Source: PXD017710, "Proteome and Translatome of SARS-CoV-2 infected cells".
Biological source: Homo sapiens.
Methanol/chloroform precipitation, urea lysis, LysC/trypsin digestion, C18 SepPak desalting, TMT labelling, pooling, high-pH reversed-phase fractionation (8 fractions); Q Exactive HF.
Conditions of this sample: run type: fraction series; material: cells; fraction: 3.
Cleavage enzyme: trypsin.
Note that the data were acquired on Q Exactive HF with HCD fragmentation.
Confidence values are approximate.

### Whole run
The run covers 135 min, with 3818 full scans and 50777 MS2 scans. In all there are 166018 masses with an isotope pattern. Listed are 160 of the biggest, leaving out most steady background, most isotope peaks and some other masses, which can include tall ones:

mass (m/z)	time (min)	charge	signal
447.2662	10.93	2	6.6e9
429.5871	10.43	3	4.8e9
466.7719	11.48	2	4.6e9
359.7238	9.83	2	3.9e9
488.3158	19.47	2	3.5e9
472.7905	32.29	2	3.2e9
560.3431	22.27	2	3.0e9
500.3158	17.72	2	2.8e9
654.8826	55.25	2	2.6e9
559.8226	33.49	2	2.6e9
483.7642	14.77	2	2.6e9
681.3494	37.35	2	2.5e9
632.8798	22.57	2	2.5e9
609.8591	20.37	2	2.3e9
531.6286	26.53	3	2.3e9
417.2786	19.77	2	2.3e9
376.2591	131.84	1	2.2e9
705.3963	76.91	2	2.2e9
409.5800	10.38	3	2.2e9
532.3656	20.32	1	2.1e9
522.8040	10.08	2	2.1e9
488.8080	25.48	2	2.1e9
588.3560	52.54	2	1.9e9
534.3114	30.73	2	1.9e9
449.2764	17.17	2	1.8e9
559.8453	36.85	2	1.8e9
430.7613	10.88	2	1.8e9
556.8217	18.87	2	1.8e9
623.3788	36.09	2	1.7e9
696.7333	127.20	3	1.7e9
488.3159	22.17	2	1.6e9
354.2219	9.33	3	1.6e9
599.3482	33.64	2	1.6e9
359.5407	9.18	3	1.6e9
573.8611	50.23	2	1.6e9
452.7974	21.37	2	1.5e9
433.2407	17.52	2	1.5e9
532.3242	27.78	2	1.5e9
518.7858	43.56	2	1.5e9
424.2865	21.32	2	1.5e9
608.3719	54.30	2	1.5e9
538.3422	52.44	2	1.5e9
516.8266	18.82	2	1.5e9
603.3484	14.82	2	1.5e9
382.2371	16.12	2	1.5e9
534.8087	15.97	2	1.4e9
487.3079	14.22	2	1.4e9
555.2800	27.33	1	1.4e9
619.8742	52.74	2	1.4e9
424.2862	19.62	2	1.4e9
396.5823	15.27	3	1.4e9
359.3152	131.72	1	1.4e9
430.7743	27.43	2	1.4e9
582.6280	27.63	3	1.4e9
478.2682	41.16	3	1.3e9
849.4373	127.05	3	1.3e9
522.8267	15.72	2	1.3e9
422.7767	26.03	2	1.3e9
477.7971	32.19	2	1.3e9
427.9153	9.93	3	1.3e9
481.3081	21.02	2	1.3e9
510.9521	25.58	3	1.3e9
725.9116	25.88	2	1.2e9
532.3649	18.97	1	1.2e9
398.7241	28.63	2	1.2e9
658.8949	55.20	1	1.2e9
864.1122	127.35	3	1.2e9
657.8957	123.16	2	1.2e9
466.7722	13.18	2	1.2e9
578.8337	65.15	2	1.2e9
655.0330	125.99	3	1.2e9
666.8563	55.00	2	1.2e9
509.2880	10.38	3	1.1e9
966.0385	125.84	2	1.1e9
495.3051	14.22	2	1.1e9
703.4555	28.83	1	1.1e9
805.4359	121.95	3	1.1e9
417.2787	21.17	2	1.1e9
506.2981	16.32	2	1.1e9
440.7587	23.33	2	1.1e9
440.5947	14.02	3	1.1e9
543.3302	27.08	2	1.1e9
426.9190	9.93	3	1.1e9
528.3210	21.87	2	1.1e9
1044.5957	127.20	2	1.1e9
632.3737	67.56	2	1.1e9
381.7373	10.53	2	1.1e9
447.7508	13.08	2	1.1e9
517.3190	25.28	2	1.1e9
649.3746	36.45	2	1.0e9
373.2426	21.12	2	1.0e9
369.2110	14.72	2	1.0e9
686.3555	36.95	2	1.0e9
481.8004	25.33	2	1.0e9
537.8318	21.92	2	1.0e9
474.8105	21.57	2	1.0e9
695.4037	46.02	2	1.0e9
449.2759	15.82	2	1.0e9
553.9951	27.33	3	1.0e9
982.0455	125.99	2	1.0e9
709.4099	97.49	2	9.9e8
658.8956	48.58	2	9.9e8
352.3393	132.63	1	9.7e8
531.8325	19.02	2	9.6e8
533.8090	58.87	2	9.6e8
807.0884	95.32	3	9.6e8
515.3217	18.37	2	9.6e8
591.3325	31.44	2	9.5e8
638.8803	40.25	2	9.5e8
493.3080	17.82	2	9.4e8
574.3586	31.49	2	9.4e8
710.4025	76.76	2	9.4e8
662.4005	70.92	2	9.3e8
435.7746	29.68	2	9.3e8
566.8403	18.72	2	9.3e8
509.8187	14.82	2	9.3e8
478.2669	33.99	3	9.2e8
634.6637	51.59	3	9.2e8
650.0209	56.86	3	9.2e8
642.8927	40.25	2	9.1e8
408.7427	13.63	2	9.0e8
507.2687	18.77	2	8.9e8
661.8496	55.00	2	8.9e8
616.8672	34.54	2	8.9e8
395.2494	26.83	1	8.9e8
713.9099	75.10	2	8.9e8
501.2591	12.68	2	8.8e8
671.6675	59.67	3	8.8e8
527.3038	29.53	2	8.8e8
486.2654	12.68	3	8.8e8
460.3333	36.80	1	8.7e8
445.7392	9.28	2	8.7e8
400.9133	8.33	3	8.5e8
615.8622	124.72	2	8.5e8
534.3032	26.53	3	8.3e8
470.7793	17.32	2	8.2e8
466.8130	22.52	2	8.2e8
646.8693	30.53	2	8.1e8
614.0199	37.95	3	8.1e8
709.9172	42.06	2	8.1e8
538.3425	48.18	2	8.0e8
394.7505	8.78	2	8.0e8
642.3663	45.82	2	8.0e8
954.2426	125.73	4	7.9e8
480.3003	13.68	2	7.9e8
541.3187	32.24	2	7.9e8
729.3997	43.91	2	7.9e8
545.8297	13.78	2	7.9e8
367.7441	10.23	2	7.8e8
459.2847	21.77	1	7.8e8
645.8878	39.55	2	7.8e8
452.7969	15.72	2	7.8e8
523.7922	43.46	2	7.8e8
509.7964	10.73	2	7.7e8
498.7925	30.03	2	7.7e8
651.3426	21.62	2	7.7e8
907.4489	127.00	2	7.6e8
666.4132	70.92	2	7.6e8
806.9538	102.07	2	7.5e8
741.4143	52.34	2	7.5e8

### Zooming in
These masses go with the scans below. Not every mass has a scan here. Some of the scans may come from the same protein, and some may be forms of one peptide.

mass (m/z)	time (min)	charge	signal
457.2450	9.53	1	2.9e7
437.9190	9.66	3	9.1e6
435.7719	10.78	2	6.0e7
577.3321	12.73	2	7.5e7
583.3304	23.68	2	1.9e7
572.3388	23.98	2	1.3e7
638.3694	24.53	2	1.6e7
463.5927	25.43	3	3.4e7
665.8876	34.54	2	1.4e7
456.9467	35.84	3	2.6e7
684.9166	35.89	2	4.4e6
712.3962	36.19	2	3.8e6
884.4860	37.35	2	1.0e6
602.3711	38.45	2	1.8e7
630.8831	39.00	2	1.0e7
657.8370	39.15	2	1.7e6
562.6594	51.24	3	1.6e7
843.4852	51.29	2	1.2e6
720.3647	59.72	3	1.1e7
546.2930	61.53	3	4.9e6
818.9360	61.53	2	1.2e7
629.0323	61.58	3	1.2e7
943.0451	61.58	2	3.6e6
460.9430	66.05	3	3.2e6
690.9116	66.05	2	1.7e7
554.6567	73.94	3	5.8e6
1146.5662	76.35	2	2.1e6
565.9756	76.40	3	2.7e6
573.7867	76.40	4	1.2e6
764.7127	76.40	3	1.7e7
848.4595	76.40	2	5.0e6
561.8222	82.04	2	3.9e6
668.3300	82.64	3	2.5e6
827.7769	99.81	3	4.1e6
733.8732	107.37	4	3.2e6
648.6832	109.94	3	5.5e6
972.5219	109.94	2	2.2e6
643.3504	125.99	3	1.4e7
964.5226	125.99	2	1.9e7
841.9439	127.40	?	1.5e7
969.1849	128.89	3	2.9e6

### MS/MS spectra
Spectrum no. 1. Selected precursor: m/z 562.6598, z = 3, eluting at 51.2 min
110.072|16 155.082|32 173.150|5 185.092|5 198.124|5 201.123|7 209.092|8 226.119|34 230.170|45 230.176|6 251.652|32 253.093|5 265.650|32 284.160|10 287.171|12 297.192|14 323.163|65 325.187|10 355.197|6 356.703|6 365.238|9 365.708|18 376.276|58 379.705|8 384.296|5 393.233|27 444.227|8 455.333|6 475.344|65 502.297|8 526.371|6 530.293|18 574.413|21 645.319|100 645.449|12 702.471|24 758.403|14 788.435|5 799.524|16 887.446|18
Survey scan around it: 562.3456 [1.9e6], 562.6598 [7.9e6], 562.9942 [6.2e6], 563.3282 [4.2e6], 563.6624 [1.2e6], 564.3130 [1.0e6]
Top hit: [+229.1629]-YHDIEPGAVVK[+229.1629] - very high
Assigned peaks:
m/z 376.276: y1
m/z 475.344: y2
m/z 574.413: y3
m/z 645.449: y4
m/z 702.471: y5
m/z 799.524: y6
m/z 393.233: b1
m/z 530.293: b2
m/z 265.650: b2²⁺
m/z 645.319: b3
m/z 323.163: b3²⁺
m/z 758.403: b4
m/z 379.705: b4²⁺
m/z 887.446: b5
m/z 444.227: b5²⁺
m/z 365.238: a1
m/z 502.297: a2
m/z 155.082: int. PG
m/z 226.119: int. PGA
m/z 253.093: int. HD
m/z 325.187: int. PGAV
m/z 110.072: imm. H
m/z 230.170: cleaved tag

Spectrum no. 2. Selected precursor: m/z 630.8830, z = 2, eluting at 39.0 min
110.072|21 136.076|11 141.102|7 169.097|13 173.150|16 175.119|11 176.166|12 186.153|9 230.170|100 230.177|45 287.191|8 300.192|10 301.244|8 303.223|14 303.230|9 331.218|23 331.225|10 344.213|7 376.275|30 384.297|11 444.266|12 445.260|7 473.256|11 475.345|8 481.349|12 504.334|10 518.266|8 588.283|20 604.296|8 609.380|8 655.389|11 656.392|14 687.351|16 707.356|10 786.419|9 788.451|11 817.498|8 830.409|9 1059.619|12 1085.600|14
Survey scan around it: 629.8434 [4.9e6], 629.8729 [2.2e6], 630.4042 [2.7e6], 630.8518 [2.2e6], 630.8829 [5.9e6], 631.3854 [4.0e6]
Top hit: [+229.1629]-VDGGEVVK[+229.1629] - very high
Assigned peaks:
m/z 376.275: y1
m/z 475.345: y2
m/z 817.498: y6
m/z 444.266: b2
m/z 687.351: b5
m/z 786.419: b6
m/z 301.244: a1
m/z 230.170: cleaved tag

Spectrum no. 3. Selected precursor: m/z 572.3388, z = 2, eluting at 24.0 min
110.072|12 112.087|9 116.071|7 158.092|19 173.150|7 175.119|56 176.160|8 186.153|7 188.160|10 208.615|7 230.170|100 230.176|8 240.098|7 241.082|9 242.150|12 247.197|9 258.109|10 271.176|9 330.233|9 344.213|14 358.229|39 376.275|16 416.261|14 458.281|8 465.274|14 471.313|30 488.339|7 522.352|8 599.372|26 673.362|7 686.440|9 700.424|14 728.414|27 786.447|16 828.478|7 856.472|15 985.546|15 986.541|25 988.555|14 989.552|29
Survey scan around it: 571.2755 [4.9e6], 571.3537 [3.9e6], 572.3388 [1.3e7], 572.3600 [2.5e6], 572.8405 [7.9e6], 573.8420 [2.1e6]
Top hit: [+229.1629]-QLQEQIR - low; or [+229.1629]-QLQEQLR - low
Mass alone cannot separate the I and L versions.
Assigned peaks (top candidate):
m/z 175.119: y1
m/z 416.261: y3
m/z 673.362: y5
m/z 786.447: y6
m/z 358.229: b1
m/z 471.313: b2
m/z 599.372: b3
m/z 728.414: b4
m/z 856.472: b5
m/z 158.092: y1-NH3
m/z 271.176: y2-NH3
m/z 330.233: a1
m/z 700.424: a4
m/z 828.478: a5
m/z 112.087: imm. R-NH3
m/z 230.170: cleaved tag

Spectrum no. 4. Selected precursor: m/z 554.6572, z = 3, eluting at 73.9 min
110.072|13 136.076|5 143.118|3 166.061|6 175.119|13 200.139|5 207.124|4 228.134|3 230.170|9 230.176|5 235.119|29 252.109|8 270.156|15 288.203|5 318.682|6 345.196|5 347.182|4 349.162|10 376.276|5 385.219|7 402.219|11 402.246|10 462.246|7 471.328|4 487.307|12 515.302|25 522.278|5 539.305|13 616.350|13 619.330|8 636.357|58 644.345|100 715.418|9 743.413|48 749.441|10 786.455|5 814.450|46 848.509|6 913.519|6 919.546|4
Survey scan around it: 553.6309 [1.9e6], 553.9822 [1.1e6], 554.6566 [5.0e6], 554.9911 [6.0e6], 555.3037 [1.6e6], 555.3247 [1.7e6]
Top hit: [+229.1629]-DGLEVAVLPHNIR - very high
Assigned peaks:
m/z 175.119: y1
m/z 288.203: y2
m/z 402.246: y3
m/z 539.305: y4
m/z 270.156: y4²⁺
m/z 636.357: y5
m/z 318.682: y5²⁺
m/z 749.441: y6
m/z 848.509: y7
m/z 919.546: y8
m/z 345.196: b1
m/z 402.219: b2
m/z 515.302: b3
m/z 644.345: b4
m/z 743.413: b5
m/z 814.450: b6
m/z 913.519: b7
m/z 385.219: y3-NH3
m/z 522.278: y4-NH3
m/z 619.330: y5-NH3
m/z 487.307: a3
m/z 616.350: a4
m/z 715.418: a5
m/z 786.455: a6
m/z 200.139: int. NI-CO
m/z 207.124: int. PH-CO
m/z 228.134: int. NI
m/z 235.119: int. PH
m/z 252.109: int. HN
m/z 349.162: int. PHN
m/z 462.246: int. LPHN
m/z 110.072: imm. H
m/z 230.170: cleaved tag

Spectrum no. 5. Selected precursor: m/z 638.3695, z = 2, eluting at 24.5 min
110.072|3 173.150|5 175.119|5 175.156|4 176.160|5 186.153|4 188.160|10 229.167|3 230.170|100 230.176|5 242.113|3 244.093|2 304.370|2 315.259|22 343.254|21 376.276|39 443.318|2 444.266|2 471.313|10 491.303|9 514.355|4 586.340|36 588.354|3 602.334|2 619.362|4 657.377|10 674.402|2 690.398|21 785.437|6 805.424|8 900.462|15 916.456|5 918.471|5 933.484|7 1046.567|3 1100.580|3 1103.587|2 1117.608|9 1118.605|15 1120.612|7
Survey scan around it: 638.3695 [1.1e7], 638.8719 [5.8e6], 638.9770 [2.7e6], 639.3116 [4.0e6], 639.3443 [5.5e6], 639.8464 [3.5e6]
Top hit: [+229.1629]-IQDAQDK[+229.1629] - very high
Assigned peaks:
m/z 376.276: y1
m/z 491.303: y2
m/z 619.362: y3
m/z 690.398: y4
m/z 805.424: y5
m/z 933.484: y6
m/z 343.254: b1
m/z 471.313: b2
m/z 586.340: b3
m/z 657.377: b4
m/z 785.437: b5
m/z 900.462: b6
m/z 602.334: y3-NH3
m/z 916.456: y6-NH3
m/z 315.259: a1
m/z 443.318: a2
m/z 244.093: int. QD
m/z 230.170: cleaved tag

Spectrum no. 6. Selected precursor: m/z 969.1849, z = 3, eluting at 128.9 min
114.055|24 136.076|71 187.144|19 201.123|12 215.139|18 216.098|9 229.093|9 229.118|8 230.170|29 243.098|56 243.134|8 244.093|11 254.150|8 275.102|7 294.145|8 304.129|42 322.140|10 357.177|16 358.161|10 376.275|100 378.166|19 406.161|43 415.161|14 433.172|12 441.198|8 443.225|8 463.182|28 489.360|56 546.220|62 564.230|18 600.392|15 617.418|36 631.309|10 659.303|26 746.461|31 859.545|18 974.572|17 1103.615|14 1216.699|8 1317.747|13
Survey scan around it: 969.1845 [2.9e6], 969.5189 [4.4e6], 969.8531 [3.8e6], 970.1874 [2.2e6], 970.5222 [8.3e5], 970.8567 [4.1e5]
Top hit: [+42.0106]-AEYGTLLQDLTNNITLEDLEQLK[+229.1629] - very high
Assigned peaks:
m/z 376.275: y1
m/z 489.360: y2
m/z 617.418: y3
m/z 746.461: y4
m/z 859.545: y5
m/z 974.572: y6
m/z 1103.615: y7
m/z 1216.699: y8
m/z 1317.747: y9
m/z 114.055: b1
m/z 243.098: b2
m/z 406.161: b3
m/z 463.182: b4
m/z 564.230: b5
m/z 600.392: y3-NH3
m/z 546.220: b5-H2O
m/z 659.303: b6-H2O
m/z 378.166: a3
m/z 187.144: int. TL-CO
m/z 201.123: int. DL-CO
m/z 215.139: int. TL
m/z 216.098: int. TN
m/z 229.093: int. NN
m/z 229.118: int. DL
m/z 243.134: int. LE
m/z 244.093: int. QD
m/z 304.129: int. YGT-H2O
m/z 322.140: int. YGT
m/z 357.177: int. LQD
m/z 358.161: int. LED
m/z 443.225: int. LTNN
m/z 136.076: imm. Y
m/z 230.170: cleaved tag

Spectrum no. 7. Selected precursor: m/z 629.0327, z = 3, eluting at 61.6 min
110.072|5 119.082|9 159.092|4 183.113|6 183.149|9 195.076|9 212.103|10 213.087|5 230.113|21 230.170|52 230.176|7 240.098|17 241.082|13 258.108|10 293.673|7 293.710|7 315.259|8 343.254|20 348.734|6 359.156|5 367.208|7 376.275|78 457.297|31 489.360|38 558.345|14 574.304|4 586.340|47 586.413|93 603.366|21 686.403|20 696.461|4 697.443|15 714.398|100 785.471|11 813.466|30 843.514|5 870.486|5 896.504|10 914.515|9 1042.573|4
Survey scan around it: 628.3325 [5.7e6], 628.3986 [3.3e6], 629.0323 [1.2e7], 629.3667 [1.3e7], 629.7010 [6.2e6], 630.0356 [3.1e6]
Top hit: [+229.1629]-LNEQVTQEQPLK[+229.1629] - very high
Assigned peaks:
m/z 376.275: y1
m/z 489.360: y2
m/z 586.413: y3
m/z 293.710: y3²⁺
m/z 843.514: y5
m/z 343.254: b1
m/z 457.297: b2
m/z 586.340: b3
m/z 714.398: b4
m/z 813.466: b5
m/z 914.515: b6
m/z 1042.573: b7
m/z 696.461: y4-H2O
m/z 697.443: y4-NH3
m/z 896.504: b6-H2O
m/z 315.259: a1
m/z 558.345: a3
m/z 686.403: a4
m/z 785.471: a5
m/z 212.103: int. TQ-H2O
m/z 230.113: int. TQ
m/z 240.098: int. EQ-H2O
m/z 258.108: int. EQ
m/z 359.156: int. TQE
m/z 230.170: cleaved tag

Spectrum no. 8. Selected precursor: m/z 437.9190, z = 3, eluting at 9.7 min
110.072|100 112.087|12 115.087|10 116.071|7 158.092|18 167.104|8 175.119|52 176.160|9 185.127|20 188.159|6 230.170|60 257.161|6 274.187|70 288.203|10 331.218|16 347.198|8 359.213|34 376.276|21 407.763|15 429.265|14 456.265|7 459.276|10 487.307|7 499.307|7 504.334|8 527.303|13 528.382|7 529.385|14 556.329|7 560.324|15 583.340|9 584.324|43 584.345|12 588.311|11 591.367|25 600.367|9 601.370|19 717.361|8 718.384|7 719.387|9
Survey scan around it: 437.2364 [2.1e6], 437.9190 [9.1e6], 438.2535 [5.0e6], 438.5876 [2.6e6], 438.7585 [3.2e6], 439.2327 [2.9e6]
Top hit: [+229.1629]-EPAGHSQK[+229.1629] - very high
Assigned peaks:
m/z 376.276: y1
m/z 504.334: y2
m/z 591.367: y3
m/z 359.213: b1
m/z 456.265: b2
m/z 527.303: b3
m/z 584.324: b4
m/z 487.307: y2-NH3
m/z 331.218: a1
m/z 499.307: a3
m/z 556.329: a4
m/z 110.072: imm. H
m/z 230.170: cleaved tag

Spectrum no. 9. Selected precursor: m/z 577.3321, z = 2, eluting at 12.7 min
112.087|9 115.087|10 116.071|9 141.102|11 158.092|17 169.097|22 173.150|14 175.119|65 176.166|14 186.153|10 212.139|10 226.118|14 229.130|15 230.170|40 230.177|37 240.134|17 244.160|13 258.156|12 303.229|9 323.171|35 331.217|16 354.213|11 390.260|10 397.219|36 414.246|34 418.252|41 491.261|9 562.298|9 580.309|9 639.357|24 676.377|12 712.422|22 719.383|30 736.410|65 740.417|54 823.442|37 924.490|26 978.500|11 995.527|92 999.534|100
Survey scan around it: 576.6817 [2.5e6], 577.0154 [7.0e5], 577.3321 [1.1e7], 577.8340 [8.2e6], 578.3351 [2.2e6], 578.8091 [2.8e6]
Top hit: unassigned

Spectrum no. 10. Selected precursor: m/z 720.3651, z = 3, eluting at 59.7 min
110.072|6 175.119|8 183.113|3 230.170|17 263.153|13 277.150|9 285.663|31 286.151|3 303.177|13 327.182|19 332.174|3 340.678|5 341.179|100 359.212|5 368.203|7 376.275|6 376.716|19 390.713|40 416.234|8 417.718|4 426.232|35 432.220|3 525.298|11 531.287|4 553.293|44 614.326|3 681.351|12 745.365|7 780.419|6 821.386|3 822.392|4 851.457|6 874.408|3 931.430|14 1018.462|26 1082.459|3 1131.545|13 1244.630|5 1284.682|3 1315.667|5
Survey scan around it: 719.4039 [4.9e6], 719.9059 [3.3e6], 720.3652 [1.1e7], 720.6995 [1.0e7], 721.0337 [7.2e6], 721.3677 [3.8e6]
Top hit: [+229.1629]-EGHQVALLSGEMM[+15.9949]VEQR - low; or [+229.1629]-EGHQVALLSGEM[+15.9949]MVEQR - low
These differ only in where the modification sits.
Assigned peaks (top candidate):
m/z 175.119: y1
m/z 303.177: y2
m/z 432.220: y3
m/z 531.287: y4
m/z 1082.459: y9
m/z 359.212: b1
m/z 416.234: b2
m/z 553.293: b3
m/z 277.150: b3²⁺
m/z 681.351: b4
m/z 341.179: b4²⁺
m/z 780.419: b5
m/z 390.713: b5²⁺
m/z 851.457: b6
m/z 426.232: b6²⁺
m/z 286.151: y2-NH3
m/z 614.326: y5-CH4SO
m/z 745.365: y6-CH4SO
m/z 874.408: y7-CH4SO
m/z 931.430: y8-CH4SO
m/z 1018.462: y9-CH4SO
m/z 1131.545: y10-CH4SO
m/z 1244.630: y11-CH4SO
m/z 1315.667: y12-CH4SO
m/z 332.174: b4-H2O²⁺
m/z 417.718: b6-NH3²⁺
m/z 525.298: a3
m/z 110.072: imm. H
m/z 230.170: cleaved tag

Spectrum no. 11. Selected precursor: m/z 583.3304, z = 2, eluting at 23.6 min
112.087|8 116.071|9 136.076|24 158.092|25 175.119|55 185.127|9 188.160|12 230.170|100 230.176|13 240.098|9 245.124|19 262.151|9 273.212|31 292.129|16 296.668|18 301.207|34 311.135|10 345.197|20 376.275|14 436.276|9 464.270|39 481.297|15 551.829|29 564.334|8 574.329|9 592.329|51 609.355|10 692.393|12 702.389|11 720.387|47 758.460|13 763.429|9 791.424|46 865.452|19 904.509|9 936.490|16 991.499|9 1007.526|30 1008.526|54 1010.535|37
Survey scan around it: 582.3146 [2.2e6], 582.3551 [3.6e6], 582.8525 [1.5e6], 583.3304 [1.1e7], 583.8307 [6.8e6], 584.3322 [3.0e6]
Top hit: [+229.1629]-AYQQALSR - very high
Assigned peaks:
m/z 175.119: y1
m/z 262.151: y2
m/z 574.329: y5
m/z 702.389: y6
m/z 865.452: y7
m/z 301.207: b1
m/z 464.270: b2
m/z 592.329: b3
m/z 720.387: b4
m/z 791.424: b5
m/z 904.509: b6
m/z 158.092: y1-NH3
m/z 245.124: y2-NH3
m/z 273.212: a1
m/z 436.276: a2
m/z 564.334: a3
m/z 692.393: a4
m/z 763.429: a5
m/z 185.127: int. AL
m/z 292.129: int. YQ
m/z 112.087: imm. R-NH3
m/z 136.076: imm. Y
m/z 230.170: cleaved tag

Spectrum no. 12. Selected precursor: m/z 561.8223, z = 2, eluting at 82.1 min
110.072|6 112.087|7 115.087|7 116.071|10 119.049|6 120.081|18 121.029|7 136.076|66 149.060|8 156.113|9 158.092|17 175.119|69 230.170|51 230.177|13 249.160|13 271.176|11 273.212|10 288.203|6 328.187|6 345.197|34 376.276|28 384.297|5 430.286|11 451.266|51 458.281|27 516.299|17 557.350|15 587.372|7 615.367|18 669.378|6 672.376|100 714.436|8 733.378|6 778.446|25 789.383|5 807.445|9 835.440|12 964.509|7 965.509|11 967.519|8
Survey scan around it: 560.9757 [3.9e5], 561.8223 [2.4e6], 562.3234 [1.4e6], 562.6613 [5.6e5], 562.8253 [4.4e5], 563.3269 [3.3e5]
Top hit: [+229.1629]-DLVDYLR - very high
Assigned peaks:
m/z 175.119: y1
m/z 288.203: y2
m/z 451.266: y3
m/z 778.446: y6
m/z 345.197: b1
m/z 458.281: b2
m/z 557.350: b3
m/z 672.376: b4
m/z 835.440: b5
m/z 158.092: y1-NH3
m/z 271.176: y2-NH3
m/z 430.286: a2
m/z 807.445: a5
m/z 328.187: int. LVD
m/z 112.087: imm. R-NH3
m/z 136.076: imm. Y
m/z 230.170: cleaved tag

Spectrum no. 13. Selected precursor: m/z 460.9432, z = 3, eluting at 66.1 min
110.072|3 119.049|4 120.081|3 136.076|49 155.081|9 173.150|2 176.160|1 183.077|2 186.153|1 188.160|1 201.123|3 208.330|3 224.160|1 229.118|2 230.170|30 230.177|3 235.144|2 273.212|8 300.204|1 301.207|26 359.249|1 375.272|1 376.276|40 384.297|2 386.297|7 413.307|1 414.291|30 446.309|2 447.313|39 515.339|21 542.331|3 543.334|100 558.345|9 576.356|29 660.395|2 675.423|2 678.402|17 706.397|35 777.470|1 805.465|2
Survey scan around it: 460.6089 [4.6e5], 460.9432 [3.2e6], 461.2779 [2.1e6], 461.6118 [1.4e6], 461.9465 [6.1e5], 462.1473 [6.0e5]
Top hit: [+229.1629]-ALEYVEAK[+229.1629] - very high
Assigned peaks:
m/z 376.276: y1
m/z 447.313: y2
m/z 224.160: y2²⁺
m/z 576.356: y3
m/z 675.423: y4
m/z 301.207: b1
m/z 414.291: b2
m/z 543.334: b3
m/z 706.397: b4
m/z 805.465: b5
m/z 359.249: y1-NH3
m/z 558.345: y3-H2O
m/z 273.212: a1
m/z 386.297: a2
m/z 515.339: a3
m/z 678.402: a4
m/z 777.470: a5
m/z 201.123: int. VE-CO
m/z 229.118: int. VE
m/z 136.076: imm. Y
m/z 230.170: cleaved tag

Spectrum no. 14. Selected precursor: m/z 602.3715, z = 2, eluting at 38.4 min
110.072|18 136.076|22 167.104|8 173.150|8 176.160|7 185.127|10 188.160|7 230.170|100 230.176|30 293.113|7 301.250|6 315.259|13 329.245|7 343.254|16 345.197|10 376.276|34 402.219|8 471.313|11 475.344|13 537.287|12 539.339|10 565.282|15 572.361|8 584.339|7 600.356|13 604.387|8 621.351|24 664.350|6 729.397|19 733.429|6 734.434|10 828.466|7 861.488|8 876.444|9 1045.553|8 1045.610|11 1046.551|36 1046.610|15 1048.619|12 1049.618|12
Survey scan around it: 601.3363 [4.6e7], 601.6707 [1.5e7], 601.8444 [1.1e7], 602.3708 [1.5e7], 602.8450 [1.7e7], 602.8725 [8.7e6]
Top hit: [+229.1629]-AEIEGVK[+229.1629] - low; or [+229.1629]-GLAEEVK[+229.1629] - very low
Another sequence also explains some of the peaks.
Assigned peaks (top candidate):
m/z 376.276: y1
m/z 475.344: y2
m/z 729.397: b5
m/z 828.466: b6
m/z 230.170: cleaved tag

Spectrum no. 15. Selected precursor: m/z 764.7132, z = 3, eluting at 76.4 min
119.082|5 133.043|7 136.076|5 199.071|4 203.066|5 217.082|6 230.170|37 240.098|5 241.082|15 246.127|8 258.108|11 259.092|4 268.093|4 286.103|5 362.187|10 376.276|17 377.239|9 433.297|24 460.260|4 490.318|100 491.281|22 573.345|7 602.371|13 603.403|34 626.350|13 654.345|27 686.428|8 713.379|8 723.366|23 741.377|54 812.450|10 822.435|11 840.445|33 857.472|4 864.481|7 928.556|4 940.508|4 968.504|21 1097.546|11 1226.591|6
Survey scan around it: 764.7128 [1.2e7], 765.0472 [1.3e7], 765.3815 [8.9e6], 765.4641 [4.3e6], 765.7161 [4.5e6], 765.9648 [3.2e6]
Top hit: [+229.1629]-FNYSVQEESDTC[+57.0215]LGGK[+229.1629] - very high
Assigned peaks:
m/z 376.276: y1
m/z 433.297: y2
m/z 490.318: y3
m/z 603.403: y4
m/z 864.481: y6
m/z 377.239: b1
m/z 491.281: b2
m/z 654.345: b3
m/z 741.377: b4
m/z 840.445: b5
m/z 968.504: b6
m/z 1097.546: b7
m/z 1226.591: b8
m/z 723.366: b4-H2O
m/z 822.435: b5-H2O
m/z 626.350: a3
m/z 713.379: a4
m/z 812.450: a5
m/z 940.508: a6
m/z 199.071: int. ES-H2O
m/z 203.066: int. SD
m/z 217.082: int. ES
m/z 240.098: int. QE-H2O
m/z 241.082: int. EE-H2O
m/z 258.108: int. QE
m/z 259.092: int. EE
m/z 133.043: imm. C(cam)
m/z 136.076: imm. Y
m/z 230.170: cleaved tag
Likely co-fragmented peptide: [+229.1629]-ETLIIEPEK[+229.1629] [z=2] - b2 460.260, b3 573.345, y3 602.371, b4 686.428, b6 928.556

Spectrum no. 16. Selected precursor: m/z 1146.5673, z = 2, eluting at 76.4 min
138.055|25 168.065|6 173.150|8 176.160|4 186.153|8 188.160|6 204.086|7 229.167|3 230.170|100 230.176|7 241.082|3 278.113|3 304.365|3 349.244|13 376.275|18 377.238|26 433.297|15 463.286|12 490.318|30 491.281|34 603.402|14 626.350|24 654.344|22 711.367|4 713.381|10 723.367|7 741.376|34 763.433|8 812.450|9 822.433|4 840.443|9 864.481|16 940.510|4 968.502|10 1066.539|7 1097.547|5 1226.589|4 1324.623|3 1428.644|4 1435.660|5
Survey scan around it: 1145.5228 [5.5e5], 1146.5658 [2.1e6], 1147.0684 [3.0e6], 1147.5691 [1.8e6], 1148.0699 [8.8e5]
Same neutral mass as scan 15, at another charge and at about the same time. Recurring here: scan 15's b6, b7, b8, y1, y2, y3, y4 and y6.
Top hit: [+229.1629]-FNYSVQEESDTC[+57.0215]LGGK[+229.1629] - very high
Assigned peaks:
m/z 376.275: y1
m/z 433.297: y2
m/z 490.318: y3
m/z 603.402: y4
m/z 763.433: y5
m/z 864.481: y6
m/z 1066.539: y8
m/z 1324.623: y10
m/z 377.238: b1
m/z 491.281: b2
m/z 654.344: b3
m/z 741.376: b4
m/z 840.443: b5
m/z 968.502: b6
m/z 1097.547: b7
m/z 1226.589: b8
m/z 1428.644: b10
m/z 1435.660: y11-NH3
m/z 723.367: b4-H2O
m/z 822.433: b5-H2O
m/z 349.244: a1
m/z 463.286: a2
m/z 626.350: a3
m/z 713.381: a4
m/z 812.450: a5
m/z 940.510: a6
m/z 278.113: int. NY
m/z 230.170: cleaved tag

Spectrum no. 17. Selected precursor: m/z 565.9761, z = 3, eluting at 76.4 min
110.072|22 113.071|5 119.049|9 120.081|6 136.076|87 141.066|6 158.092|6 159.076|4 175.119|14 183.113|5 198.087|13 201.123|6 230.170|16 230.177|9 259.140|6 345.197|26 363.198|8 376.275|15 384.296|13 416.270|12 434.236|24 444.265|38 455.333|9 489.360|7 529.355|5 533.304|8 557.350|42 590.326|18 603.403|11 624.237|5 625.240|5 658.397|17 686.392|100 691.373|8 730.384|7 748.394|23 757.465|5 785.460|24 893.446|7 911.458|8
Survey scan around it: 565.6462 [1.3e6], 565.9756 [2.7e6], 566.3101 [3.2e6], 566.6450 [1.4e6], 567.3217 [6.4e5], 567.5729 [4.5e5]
Top hit: [+229.1629]-DVLEVYGTGVASTR - very high
Assigned peaks:
m/z 175.119: y1
m/z 363.198: y3
m/z 434.236: y4
m/z 533.304: y5
m/z 590.326: y6
m/z 691.373: y7
m/z 748.394: y8
m/z 911.458: y9
m/z 345.197: b1
m/z 444.265: b2
m/z 557.350: b3
m/z 686.392: b4
m/z 785.460: b5
m/z 158.092: y1-NH3
m/z 259.140: y2-NH3
m/z 730.384: y8-H2O
m/z 893.446: y9-H2O
m/z 416.270: a2
m/z 529.355: a3
m/z 658.397: a4
m/z 757.465: a5
m/z 141.066: int. GT-H2O
m/z 159.076: int. GT
m/z 136.076: imm. Y
m/z 230.170: cleaved tag

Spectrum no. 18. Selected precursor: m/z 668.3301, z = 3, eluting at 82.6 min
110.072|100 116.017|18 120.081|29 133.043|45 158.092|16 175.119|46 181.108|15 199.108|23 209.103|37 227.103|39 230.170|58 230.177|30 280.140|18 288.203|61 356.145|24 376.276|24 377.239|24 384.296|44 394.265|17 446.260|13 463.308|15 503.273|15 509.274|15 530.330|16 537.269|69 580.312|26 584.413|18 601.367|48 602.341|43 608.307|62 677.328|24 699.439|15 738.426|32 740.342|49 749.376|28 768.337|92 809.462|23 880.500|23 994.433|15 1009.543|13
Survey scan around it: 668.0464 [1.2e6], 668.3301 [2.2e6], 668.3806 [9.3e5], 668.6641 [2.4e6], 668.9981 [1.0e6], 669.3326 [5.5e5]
Top hit: [+229.1629]-FC[+57.0215]AC[+57.0215]PEEAAHALELR - very high
Assigned peaks:
m/z 175.119: y1
m/z 288.203: y2
m/z 530.330: y4
m/z 601.367: y5
m/z 738.426: y6
m/z 809.462: y7
m/z 880.500: y8
m/z 1009.543: y9
m/z 377.239: b1
m/z 537.269: b2
m/z 608.307: b3
m/z 768.337: b4
m/z 994.433: b6
m/z 158.092: y1-NH3
m/z 509.274: a2
m/z 580.312: a3
m/z 740.342: a4
m/z 181.108: int. AH-CO
m/z 199.108: int. PE-CO
m/z 209.103: int. AH
m/z 227.103: int. PE
m/z 280.140: int. AAH
m/z 356.145: int. PEE
m/z 110.072: imm. H
m/z 120.081: imm. F
m/z 133.043: imm. C(cam)
m/z 230.170: cleaved tag

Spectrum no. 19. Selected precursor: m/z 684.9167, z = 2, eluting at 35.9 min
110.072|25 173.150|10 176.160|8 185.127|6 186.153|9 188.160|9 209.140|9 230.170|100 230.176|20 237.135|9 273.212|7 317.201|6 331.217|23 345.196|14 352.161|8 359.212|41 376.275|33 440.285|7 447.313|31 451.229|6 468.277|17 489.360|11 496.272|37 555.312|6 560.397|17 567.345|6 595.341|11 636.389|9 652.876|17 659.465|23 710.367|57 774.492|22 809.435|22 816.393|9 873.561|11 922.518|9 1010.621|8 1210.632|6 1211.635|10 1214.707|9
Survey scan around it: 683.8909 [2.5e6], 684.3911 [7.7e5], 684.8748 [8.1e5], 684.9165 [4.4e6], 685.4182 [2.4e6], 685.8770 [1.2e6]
Top hit: [+229.1629]-EHVDVIAK[+229.1629] - very high
Assigned peaks:
m/z 376.275: y1
m/z 447.313: y2
m/z 560.397: y3
m/z 659.465: y4
m/z 774.492: y5
m/z 873.561: y6
m/z 1010.621: y7
m/z 359.212: b1
m/z 496.272: b2
m/z 595.341: b3
m/z 710.367: b4
m/z 809.435: b5
m/z 922.518: b6
m/z 331.217: a1
m/z 468.277: a2
m/z 567.345: a3
m/z 185.127: int. IA
m/z 209.140: int. HV-CO
m/z 237.135: int. HV
m/z 352.161: int. HVD
m/z 451.229: int. HVDV
m/z 110.072: imm. H
m/z 230.170: cleaved tag

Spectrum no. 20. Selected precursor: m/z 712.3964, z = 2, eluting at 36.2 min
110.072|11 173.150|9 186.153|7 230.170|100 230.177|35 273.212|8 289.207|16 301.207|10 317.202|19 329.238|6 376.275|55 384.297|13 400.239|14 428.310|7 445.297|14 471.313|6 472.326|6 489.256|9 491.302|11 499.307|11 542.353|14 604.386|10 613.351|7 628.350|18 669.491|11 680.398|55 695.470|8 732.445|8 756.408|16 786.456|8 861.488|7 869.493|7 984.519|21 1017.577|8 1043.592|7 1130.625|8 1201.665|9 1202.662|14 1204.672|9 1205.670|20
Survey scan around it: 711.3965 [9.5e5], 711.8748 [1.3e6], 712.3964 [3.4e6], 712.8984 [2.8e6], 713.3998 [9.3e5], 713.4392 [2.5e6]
Top hit: [+229.1629]-SM[+15.9949]VEQLDK[+229.1629] - very high
Assigned peaks:
m/z 376.275: y1
m/z 491.302: y2
m/z 604.386: y3
m/z 732.445: y4
m/z 861.488: y5
m/z 317.202: b1
m/z 1043.592: y7-CH4SO
m/z 400.239: b2-CH4SO
m/z 499.307: b3-CH4SO
m/z 628.350: b4-CH4SO
m/z 756.408: b5-CH4SO
m/z 869.493: b6-CH4SO
m/z 984.519: b7-CH4SO
m/z 289.207: a1
m/z 680.398: precursor-CH4SO²⁺
m/z 230.170: cleaved tag

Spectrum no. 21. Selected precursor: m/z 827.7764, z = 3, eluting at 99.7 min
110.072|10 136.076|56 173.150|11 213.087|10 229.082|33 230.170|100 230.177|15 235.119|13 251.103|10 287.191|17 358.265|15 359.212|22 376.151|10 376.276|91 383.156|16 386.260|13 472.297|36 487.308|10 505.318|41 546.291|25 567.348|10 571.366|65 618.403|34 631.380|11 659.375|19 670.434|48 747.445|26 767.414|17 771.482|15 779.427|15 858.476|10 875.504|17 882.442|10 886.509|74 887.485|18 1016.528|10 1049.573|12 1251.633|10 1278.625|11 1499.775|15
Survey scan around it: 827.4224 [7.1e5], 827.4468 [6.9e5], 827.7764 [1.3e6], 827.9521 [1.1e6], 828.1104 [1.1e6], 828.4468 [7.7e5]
Top hit: [+229.1629]-EIVVTDYSDQNLQELEK[+229.1629] - very high
Assigned peaks:
m/z 376.276: y1
m/z 505.318: y2
m/z 618.403: y3
m/z 747.445: y4
m/z 875.504: y5
m/z 359.212: b1
m/z 472.297: b2
m/z 571.366: b3
m/z 670.434: b4
m/z 771.482: b5
m/z 886.509: b6
m/z 1049.573: b7
m/z 1251.633: b9
m/z 358.265: y1-H2O
m/z 487.308: y2-H2O
m/z 858.476: y5-NH3
m/z 251.103: int. YS
m/z 136.076: imm. Y
m/z 230.170: cleaved tag

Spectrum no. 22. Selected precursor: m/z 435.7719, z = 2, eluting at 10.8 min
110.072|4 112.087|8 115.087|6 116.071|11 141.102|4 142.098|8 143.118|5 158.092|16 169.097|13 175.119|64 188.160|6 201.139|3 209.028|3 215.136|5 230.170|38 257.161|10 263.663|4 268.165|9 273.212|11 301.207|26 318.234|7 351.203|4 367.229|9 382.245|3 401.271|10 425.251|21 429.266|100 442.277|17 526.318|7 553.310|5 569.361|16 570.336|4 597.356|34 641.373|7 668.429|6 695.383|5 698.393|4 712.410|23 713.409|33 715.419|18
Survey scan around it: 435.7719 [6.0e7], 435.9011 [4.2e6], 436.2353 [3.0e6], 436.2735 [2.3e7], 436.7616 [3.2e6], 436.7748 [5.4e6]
Top hit: [+229.1629]-AGAPLGR - moderate
Assigned peaks:
m/z 175.119: y1
m/z 442.277: y4
m/z 257.161: y5²⁺
m/z 570.336: y6
m/z 301.207: b1
m/z 429.266: b3
m/z 526.318: b4
m/z 158.092: y1-NH3
m/z 425.251: y4-NH3
m/z 553.310: y6-NH3
m/z 273.212: a1
m/z 401.271: a3
m/z 141.102: int. AP-CO
m/z 169.097: int. AP
m/z 268.165: int. PLG
m/z 112.087: imm. R-NH3
m/z 230.170: cleaved tag

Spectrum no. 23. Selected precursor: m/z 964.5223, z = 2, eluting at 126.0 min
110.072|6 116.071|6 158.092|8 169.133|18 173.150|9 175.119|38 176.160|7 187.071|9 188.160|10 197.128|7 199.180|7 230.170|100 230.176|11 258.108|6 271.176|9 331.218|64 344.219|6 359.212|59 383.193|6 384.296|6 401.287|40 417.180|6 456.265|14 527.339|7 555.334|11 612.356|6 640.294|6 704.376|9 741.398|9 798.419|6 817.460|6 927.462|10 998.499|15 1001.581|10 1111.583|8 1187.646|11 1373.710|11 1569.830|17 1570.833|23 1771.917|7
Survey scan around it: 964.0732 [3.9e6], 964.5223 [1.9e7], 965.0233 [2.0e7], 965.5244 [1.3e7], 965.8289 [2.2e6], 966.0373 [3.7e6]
Top hit: [+229.1629]-EPVGEGEALLGMDLLR - very high
Assigned peaks:
m/z 175.119: y1
m/z 401.287: y3
m/z 704.376: y6
m/z 817.460: y7
m/z 1001.581: y9
m/z 1187.646: y11
m/z 1373.710: y13
m/z 1569.830: y15
m/z 359.212: b1
m/z 456.265: b2
m/z 555.334: b3
m/z 612.356: b4
m/z 741.398: b5
m/z 798.419: b6
m/z 927.462: b7
m/z 998.499: b8
m/z 1111.583: b9
m/z 158.092: y1-NH3
m/z 271.176: y2-NH3
m/z 331.218: a1
m/z 527.339: a3
m/z 169.133: int. PV-CO
m/z 187.071: int. GE
m/z 197.128: int. PV
m/z 258.108: int. GEA
m/z 383.193: int. PVGE
m/z 417.180: int. LGMD
m/z 230.170: cleaved tag
m/z 1570.833: y15 M+1

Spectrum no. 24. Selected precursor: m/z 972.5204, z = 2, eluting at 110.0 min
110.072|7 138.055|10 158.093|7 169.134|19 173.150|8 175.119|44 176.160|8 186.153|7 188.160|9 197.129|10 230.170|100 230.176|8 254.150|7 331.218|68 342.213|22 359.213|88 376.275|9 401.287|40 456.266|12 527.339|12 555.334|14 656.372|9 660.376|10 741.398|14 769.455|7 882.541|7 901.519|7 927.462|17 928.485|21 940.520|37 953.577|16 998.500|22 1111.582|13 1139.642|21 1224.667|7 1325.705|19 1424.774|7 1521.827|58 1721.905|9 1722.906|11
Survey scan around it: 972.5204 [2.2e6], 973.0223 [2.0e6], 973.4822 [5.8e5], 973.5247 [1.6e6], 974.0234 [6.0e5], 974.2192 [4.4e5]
Relative to scan 23, this peptide measures about 16.00 Da heavier. The peaks in common include scan 23's b2, b3, b5, b7, b8, b9, y1 and y3.
Top hit: [+229.1629]-EPVGEGEALLGM[+15.9949]DLLR - very high
Assigned peaks:
m/z 175.119: y1
m/z 401.287: y3
m/z 359.213: b1
m/z 456.266: b2
m/z 555.334: b3
m/z 741.398: b5
m/z 927.462: b7
m/z 998.500: b8
m/z 1111.582: b9
m/z 1224.667: b10
m/z 158.093: y1-NH3
m/z 656.372: y6-CH4SO
m/z 769.455: y7-CH4SO
m/z 882.541: y8-CH4SO
m/z 953.577: y9-CH4SO
m/z 1139.642: y11-CH4SO
m/z 1325.705: y13-CH4SO
m/z 1424.774: y14-CH4SO
m/z 1521.827: y15-CH4SO
m/z 331.218: a1
m/z 527.339: a3
m/z 940.520: precursor-CH4SO²⁺
m/z 169.134: int. PV-CO
m/z 197.129: int. PV
m/z 254.150: int. PVG
m/z 230.170: cleaved tag

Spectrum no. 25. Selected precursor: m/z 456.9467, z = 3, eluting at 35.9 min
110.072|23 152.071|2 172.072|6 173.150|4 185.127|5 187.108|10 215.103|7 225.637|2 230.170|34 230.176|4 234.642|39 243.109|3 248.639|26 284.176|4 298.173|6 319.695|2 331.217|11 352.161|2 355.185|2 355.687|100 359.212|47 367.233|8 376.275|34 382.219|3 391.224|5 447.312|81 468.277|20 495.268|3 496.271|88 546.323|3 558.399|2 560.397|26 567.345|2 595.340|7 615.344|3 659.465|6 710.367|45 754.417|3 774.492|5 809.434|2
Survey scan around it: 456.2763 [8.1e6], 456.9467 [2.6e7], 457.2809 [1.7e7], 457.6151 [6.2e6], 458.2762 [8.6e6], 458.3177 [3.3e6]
The same neutral mass as scan 19, at another charge and at about the same time. The peaks in common include that scan's b3, b4, b5, y1, y2, y3, y4 and y5.
Top hit: [+229.1629]-EHVDVIAK[+229.1629] - very high
Assigned peaks:
m/z 376.275: y1
m/z 447.312: y2
m/z 560.397: y3
m/z 659.465: y4
m/z 774.492: y5
m/z 359.212: b1
m/z 496.271: b2
m/z 248.639: b2²⁺
m/z 595.340: b3
m/z 298.173: b3²⁺
m/z 710.367: b4
m/z 355.687: b4²⁺
m/z 809.434: b5
m/z 331.217: a1
m/z 468.277: a2
m/z 567.345: a3
m/z 185.127: int. IA
m/z 187.108: int. VD-CO
m/z 215.103: int. VD
m/z 352.161: int. HVD
m/z 110.072: imm. H
m/z 230.170: cleaved tag

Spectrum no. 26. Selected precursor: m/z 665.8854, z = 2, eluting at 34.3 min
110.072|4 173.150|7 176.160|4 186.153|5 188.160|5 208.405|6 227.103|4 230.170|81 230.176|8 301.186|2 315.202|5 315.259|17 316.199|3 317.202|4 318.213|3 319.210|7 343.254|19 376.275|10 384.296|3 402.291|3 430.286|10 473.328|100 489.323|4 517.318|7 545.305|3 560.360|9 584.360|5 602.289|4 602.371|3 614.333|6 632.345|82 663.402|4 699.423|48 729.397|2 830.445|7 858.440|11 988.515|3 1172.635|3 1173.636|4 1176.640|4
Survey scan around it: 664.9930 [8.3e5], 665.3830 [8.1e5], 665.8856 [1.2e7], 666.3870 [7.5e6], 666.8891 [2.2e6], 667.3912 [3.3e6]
Top hit: [+229.1629]-LSSDPEPK[+229.1629] - very high
Assigned peaks:
m/z 376.275: y1
m/z 473.328: y2
m/z 602.371: y3
m/z 699.423: y4
m/z 988.515: y7
m/z 343.254: b1
m/z 430.286: b2
m/z 517.318: b3
m/z 632.345: b4
m/z 729.397: b5
m/z 858.440: b6
m/z 584.360: y3-H2O
m/z 614.333: b4-H2O
m/z 315.259: a1
m/z 402.291: a2
m/z 489.323: a3
m/z 830.445: a6
m/z 227.103: int. PE
m/z 230.170: cleaved tag

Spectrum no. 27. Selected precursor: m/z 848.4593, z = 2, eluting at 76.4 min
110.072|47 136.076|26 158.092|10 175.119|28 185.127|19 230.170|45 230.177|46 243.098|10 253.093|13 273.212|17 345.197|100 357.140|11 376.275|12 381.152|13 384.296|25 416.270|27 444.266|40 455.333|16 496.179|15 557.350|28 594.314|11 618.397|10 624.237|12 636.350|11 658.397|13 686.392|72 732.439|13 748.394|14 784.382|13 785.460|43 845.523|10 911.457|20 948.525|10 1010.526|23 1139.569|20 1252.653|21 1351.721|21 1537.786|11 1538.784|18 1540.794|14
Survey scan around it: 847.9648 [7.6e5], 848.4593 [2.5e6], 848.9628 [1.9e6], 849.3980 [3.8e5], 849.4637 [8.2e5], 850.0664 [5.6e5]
Same neutral mass as scan 17, at another charge and at about the same time. Recurring here: scan 17's b1, b2, b3, b4, b5, y1, y8 and y9.
Top hit: [+229.1629]-DVLEVYGTGVASTR - very high
Assigned peaks:
m/z 175.119: y1
m/z 748.394: y8
m/z 911.457: y9
m/z 1010.526: y10
m/z 1139.569: y11
m/z 1252.653: y12
m/z 1351.721: y13
m/z 345.197: b1
m/z 444.266: b2
m/z 557.350: b3
m/z 686.392: b4
m/z 785.460: b5
m/z 948.525: b6
m/z 158.092: y1-NH3
m/z 416.270: a2
m/z 658.397: a4
m/z 136.076: imm. Y
m/z 230.170: cleaved tag

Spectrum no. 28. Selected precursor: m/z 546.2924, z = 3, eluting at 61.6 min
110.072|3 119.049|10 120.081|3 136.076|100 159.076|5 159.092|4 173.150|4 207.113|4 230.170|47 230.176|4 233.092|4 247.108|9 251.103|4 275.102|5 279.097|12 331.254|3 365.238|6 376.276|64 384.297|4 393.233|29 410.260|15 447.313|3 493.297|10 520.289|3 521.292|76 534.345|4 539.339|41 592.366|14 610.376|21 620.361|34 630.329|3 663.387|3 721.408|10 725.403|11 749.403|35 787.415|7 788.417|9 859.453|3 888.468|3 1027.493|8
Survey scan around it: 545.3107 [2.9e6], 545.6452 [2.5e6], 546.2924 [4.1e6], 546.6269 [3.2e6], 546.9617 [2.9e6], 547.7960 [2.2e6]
Top hit: [+229.1629]-YQVEYDAYK[+229.1629] - very high
Assigned peaks:
m/z 376.276: y1
m/z 539.339: y2
m/z 610.376: y3
m/z 725.403: y4
m/z 888.468: y5
m/z 393.233: b1
m/z 521.292: b2
m/z 620.361: b3
m/z 749.403: b4
m/z 1027.493: b6
m/z 365.238: a1
m/z 493.297: a2
m/z 592.366: a3
m/z 721.408: a4
m/z 251.103: int. YD-CO
m/z 279.097: int. YD
m/z 136.076: imm. Y
m/z 230.170: cleaved tag

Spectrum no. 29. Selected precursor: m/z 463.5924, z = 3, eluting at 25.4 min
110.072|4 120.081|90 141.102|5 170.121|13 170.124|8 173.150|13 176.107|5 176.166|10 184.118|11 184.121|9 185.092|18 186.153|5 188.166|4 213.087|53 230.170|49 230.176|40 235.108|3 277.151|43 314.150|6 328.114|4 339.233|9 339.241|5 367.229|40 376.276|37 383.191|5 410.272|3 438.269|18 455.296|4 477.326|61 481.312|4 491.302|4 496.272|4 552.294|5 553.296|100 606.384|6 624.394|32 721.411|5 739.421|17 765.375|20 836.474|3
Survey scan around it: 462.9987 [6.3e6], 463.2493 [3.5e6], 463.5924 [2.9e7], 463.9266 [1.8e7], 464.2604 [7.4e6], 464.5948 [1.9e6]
Top hit: [+229.1629]-HEMGTLDK[+229.1629] - high
Assigned peaks:
m/z 376.276: y1
m/z 491.302: y2
m/z 367.229: b1
m/z 184.118: b1²⁺
m/z 496.272: b2
m/z 339.233: a1
m/z 110.072: imm. H
m/z 230.170: cleaved tag

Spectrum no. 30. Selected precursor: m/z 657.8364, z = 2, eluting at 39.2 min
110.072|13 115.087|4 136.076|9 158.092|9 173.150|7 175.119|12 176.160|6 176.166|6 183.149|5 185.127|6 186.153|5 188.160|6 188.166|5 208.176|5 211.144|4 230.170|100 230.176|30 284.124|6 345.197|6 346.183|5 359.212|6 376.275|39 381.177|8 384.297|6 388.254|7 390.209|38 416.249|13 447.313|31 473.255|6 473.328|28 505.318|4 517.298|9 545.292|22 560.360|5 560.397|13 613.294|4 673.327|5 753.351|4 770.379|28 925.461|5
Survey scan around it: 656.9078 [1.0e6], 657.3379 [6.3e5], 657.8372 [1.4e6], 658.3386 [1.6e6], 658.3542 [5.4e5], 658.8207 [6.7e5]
Top hit: [+229.1629]-WEPPADTGGR - very high
Assigned peaks:
m/z 175.119: y1
m/z 390.209: y4
m/z 673.327: y7
m/z 770.379: y8
m/z 416.249: b1
m/z 545.292: b2
m/z 925.461: b6
m/z 158.092: y1-NH3
m/z 753.351: y8-NH3
m/z 388.254: a1
m/z 517.298: a2
m/z 284.124: int. PAD
m/z 381.177: int. PPAD
m/z 230.170: cleaved tag

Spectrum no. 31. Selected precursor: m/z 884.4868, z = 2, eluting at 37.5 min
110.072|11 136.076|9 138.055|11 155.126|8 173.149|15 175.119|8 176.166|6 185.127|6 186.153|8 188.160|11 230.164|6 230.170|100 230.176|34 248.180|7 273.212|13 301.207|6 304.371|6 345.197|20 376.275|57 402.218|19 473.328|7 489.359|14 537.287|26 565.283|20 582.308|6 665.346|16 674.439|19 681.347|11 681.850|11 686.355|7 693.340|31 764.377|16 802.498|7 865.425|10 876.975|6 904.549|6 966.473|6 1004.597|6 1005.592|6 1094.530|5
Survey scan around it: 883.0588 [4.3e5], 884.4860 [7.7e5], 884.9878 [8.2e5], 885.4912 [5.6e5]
Top hit: [+229.1629]-DGYQATTQGQLK[+229.1629] - very high
Assigned peaks:
m/z 376.275: y1
m/z 489.359: y2
m/z 674.439: y4
m/z 802.498: y5
m/z 1004.597: y7
m/z 345.197: b1
m/z 402.218: b2
m/z 565.283: b3
m/z 693.340: b4
m/z 764.377: b5
m/z 865.425: b6
m/z 966.473: b7
m/z 1094.530: b8
m/z 537.287: a3
m/z 665.346: a4
m/z 136.076: imm. Y
m/z 230.170: cleaved tag
m/z 1005.592: y7 M+1

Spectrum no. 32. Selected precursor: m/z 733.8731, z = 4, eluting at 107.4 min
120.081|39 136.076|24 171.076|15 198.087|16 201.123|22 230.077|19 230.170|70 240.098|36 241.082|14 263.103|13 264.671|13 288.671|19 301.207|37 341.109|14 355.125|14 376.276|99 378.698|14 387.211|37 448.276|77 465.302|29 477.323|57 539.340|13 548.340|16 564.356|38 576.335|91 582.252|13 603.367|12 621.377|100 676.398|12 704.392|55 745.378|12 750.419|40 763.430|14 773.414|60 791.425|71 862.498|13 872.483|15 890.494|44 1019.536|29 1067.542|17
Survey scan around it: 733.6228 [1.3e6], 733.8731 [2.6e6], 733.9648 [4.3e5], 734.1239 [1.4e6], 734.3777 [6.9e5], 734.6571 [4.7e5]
Top hit: [+229.1629]-AFQQSVEQDNLFDISTEEGSTK[+229.1629] selected as M+1 - very high
Assigned peaks:
m/z 376.276: y1
m/z 477.323: y2
m/z 564.356: y3
m/z 621.377: y4
m/z 750.419: y5
m/z 1067.542: y8
m/z 301.207: b1
m/z 448.276: b2
m/z 576.335: b3
m/z 704.392: b4
m/z 791.425: b5
m/z 890.494: b6
m/z 1019.536: b7
m/z 603.367: y4-H2O
m/z 773.414: b5-H2O
m/z 872.483: b6-H2O
m/z 548.340: a3
m/z 676.398: a4
m/z 763.430: a5
m/z 862.498: a6
m/z 201.123: int. IS
m/z 230.077: int. DN
m/z 263.103: int. FD
m/z 120.081: imm. F
m/z 230.170: cleaved tag

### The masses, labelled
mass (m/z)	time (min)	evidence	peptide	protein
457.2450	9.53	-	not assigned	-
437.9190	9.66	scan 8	[+229.1629]-EPAGHSQK[+229.1629]	PDCD11
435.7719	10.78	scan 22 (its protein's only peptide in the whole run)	[+229.1629]-AGAPLGR (uncertain)	TBX2, if the peptide is right (rests on one peptide)
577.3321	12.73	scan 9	not assigned	-
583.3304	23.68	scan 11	[+229.1629]-AYQQALSR	PLIN2
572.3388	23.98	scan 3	[+229.1629]-QLQEQIR (I or L uncertain)	SARS2 (or a close relative)
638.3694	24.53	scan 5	[+229.1629]-IQDAQDK[+229.1629]	PLIN2
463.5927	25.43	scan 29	[+229.1629]-HEMGTLDK[+229.1629]	SPTLC3
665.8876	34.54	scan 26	[+229.1629]-LSSDPEPK[+229.1629]	PDCD11
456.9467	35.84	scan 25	[+229.1629]-EHVDVIAK[+229.1629]	PDCD11
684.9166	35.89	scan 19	[+229.1629]-EHVDVIAK[+229.1629]	PDCD11
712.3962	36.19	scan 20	[+229.1629]-SM[+15.9949]VEQLDK[+229.1629]	BCCIP
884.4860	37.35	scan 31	[+229.1629]-DGYQATTQGQLK[+229.1629]	DOCK1
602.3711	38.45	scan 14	[+229.1629]-AEIEGVK[+229.1629] (only a guess)	-
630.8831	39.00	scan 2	[+229.1629]-VDGGEVVK[+229.1629]	DOCK1
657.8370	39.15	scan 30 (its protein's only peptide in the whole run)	[+229.1629]-WEPPADTGGR	EPHA1 (rests on one peptide)
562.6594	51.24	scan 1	[+229.1629]-YHDIEPGAVVK[+229.1629]	PDCD11
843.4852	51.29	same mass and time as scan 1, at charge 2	[+229.1629]-YHDIEPGAVVK[+229.1629]	PDCD11
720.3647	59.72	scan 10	[+229.1629]-EGHQVALLSGEMM[+15.9949]VEQR (site uncertain)	DDX19A (or a close relative)
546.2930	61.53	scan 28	[+229.1629]-YQVEYDAYK[+229.1629]	TMEM11
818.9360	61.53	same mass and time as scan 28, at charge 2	[+229.1629]-YQVEYDAYK[+229.1629]	TMEM11
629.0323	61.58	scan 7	[+229.1629]-LNEQVTQEQPLK[+229.1629]	PDCD11
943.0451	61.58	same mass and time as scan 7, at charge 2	[+229.1629]-LNEQVTQEQPLK[+229.1629]	PDCD11
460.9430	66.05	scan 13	[+229.1629]-ALEYVEAK[+229.1629]	PDCD11
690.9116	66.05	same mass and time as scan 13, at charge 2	[+229.1629]-ALEYVEAK[+229.1629]	PDCD11
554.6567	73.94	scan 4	[+229.1629]-DGLEVAVLPHNIR	PDCD11
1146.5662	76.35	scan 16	[+229.1629]-FNYSVQEESDTC[+57.0215]LGGK[+229.1629]	BCCIP
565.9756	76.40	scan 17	[+229.1629]-DVLEVYGTGVASTR	SPTLC3
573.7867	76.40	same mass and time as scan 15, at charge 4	[+229.1629]-FNYSVQEESDTC[+57.0215]LGGK[+229.1629]	BCCIP
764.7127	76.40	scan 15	[+229.1629]-FNYSVQEESDTC[+57.0215]LGGK[+229.1629]	BCCIP
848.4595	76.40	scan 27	[+229.1629]-DVLEVYGTGVASTR	SPTLC3
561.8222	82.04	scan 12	[+229.1629]-DLVDYLR	SPTLC3
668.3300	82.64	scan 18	[+229.1629]-FC[+57.0215]AC[+57.0215]PEEAAHALELR	SARS2
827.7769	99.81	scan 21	[+229.1629]-EIVVTDYSDQNLQELEK[+229.1629]	NNMT
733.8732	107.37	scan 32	[+229.1629]-AFQQSVEQDNLFDISTEEGSTK[+229.1629] selected as M+1	PDCD11
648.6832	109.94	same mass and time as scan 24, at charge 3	[+229.1629]-EPVGEGEALLGM[+15.9949]DLLR	SCRN2
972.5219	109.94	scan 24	[+229.1629]-EPVGEGEALLGM[+15.9949]DLLR	SCRN2
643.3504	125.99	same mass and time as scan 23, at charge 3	[+229.1629]-EPVGEGEALLGMDLLR	SCRN2
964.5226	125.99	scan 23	[+229.1629]-EPVGEGEALLGMDLLR	SCRN2
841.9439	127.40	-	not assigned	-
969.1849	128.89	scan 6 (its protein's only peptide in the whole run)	[+42.0106]-AEYGTLLQDLTNNITLEDLEQLK[+229.1629]	PEA15 (rests on one peptide)

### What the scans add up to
- Scans 1, 4, 7, 8, 13, 19, 25, 26 and 32: 8 peptides of Protein RRP5 homolog (PDCD11, Q14690). These scans cover residues 22-43, 123-134, 447-457, 612-619, 621-628, 649-661, 1759-1766 and 1858-1865 of its 1871 residues.
- Scans 2 and 31: 2 peptides of Dedicator of cytokinesis protein 1 (DOCK1, Q14185). These scans cover residues 642-649 and 1262-1273 of its 1865 residues.
- Scans 3 and 18: 2 peptides of Serine--tRNA ligase, mitochondrial (SARS2, Q9NP81). These scans cover residues 63-77 and 98-104 of its 518 residues. 1 of the peptides could also come from a close relative.
- Scans 5 and 11: 2 peptides of Perilipin-2 (PLIN2, Q99541). These scans cover residues 231-238 and 274-280 of its 437 residues.
- Scans 12, 17, 27 and 29: 3 peptides of Serine palmitoyltransferase 3 (SPTLC3, Q9NUV7). These scans cover residues 186-207 and 385-391 of its 552 residues.
- Scans 15, 16 and 20: 2 peptides of BRCA2 and CDKN1A-interacting protein (BCCIP, Q9P287). These scans cover residues 160-167 and 264-279 of its 314 residues.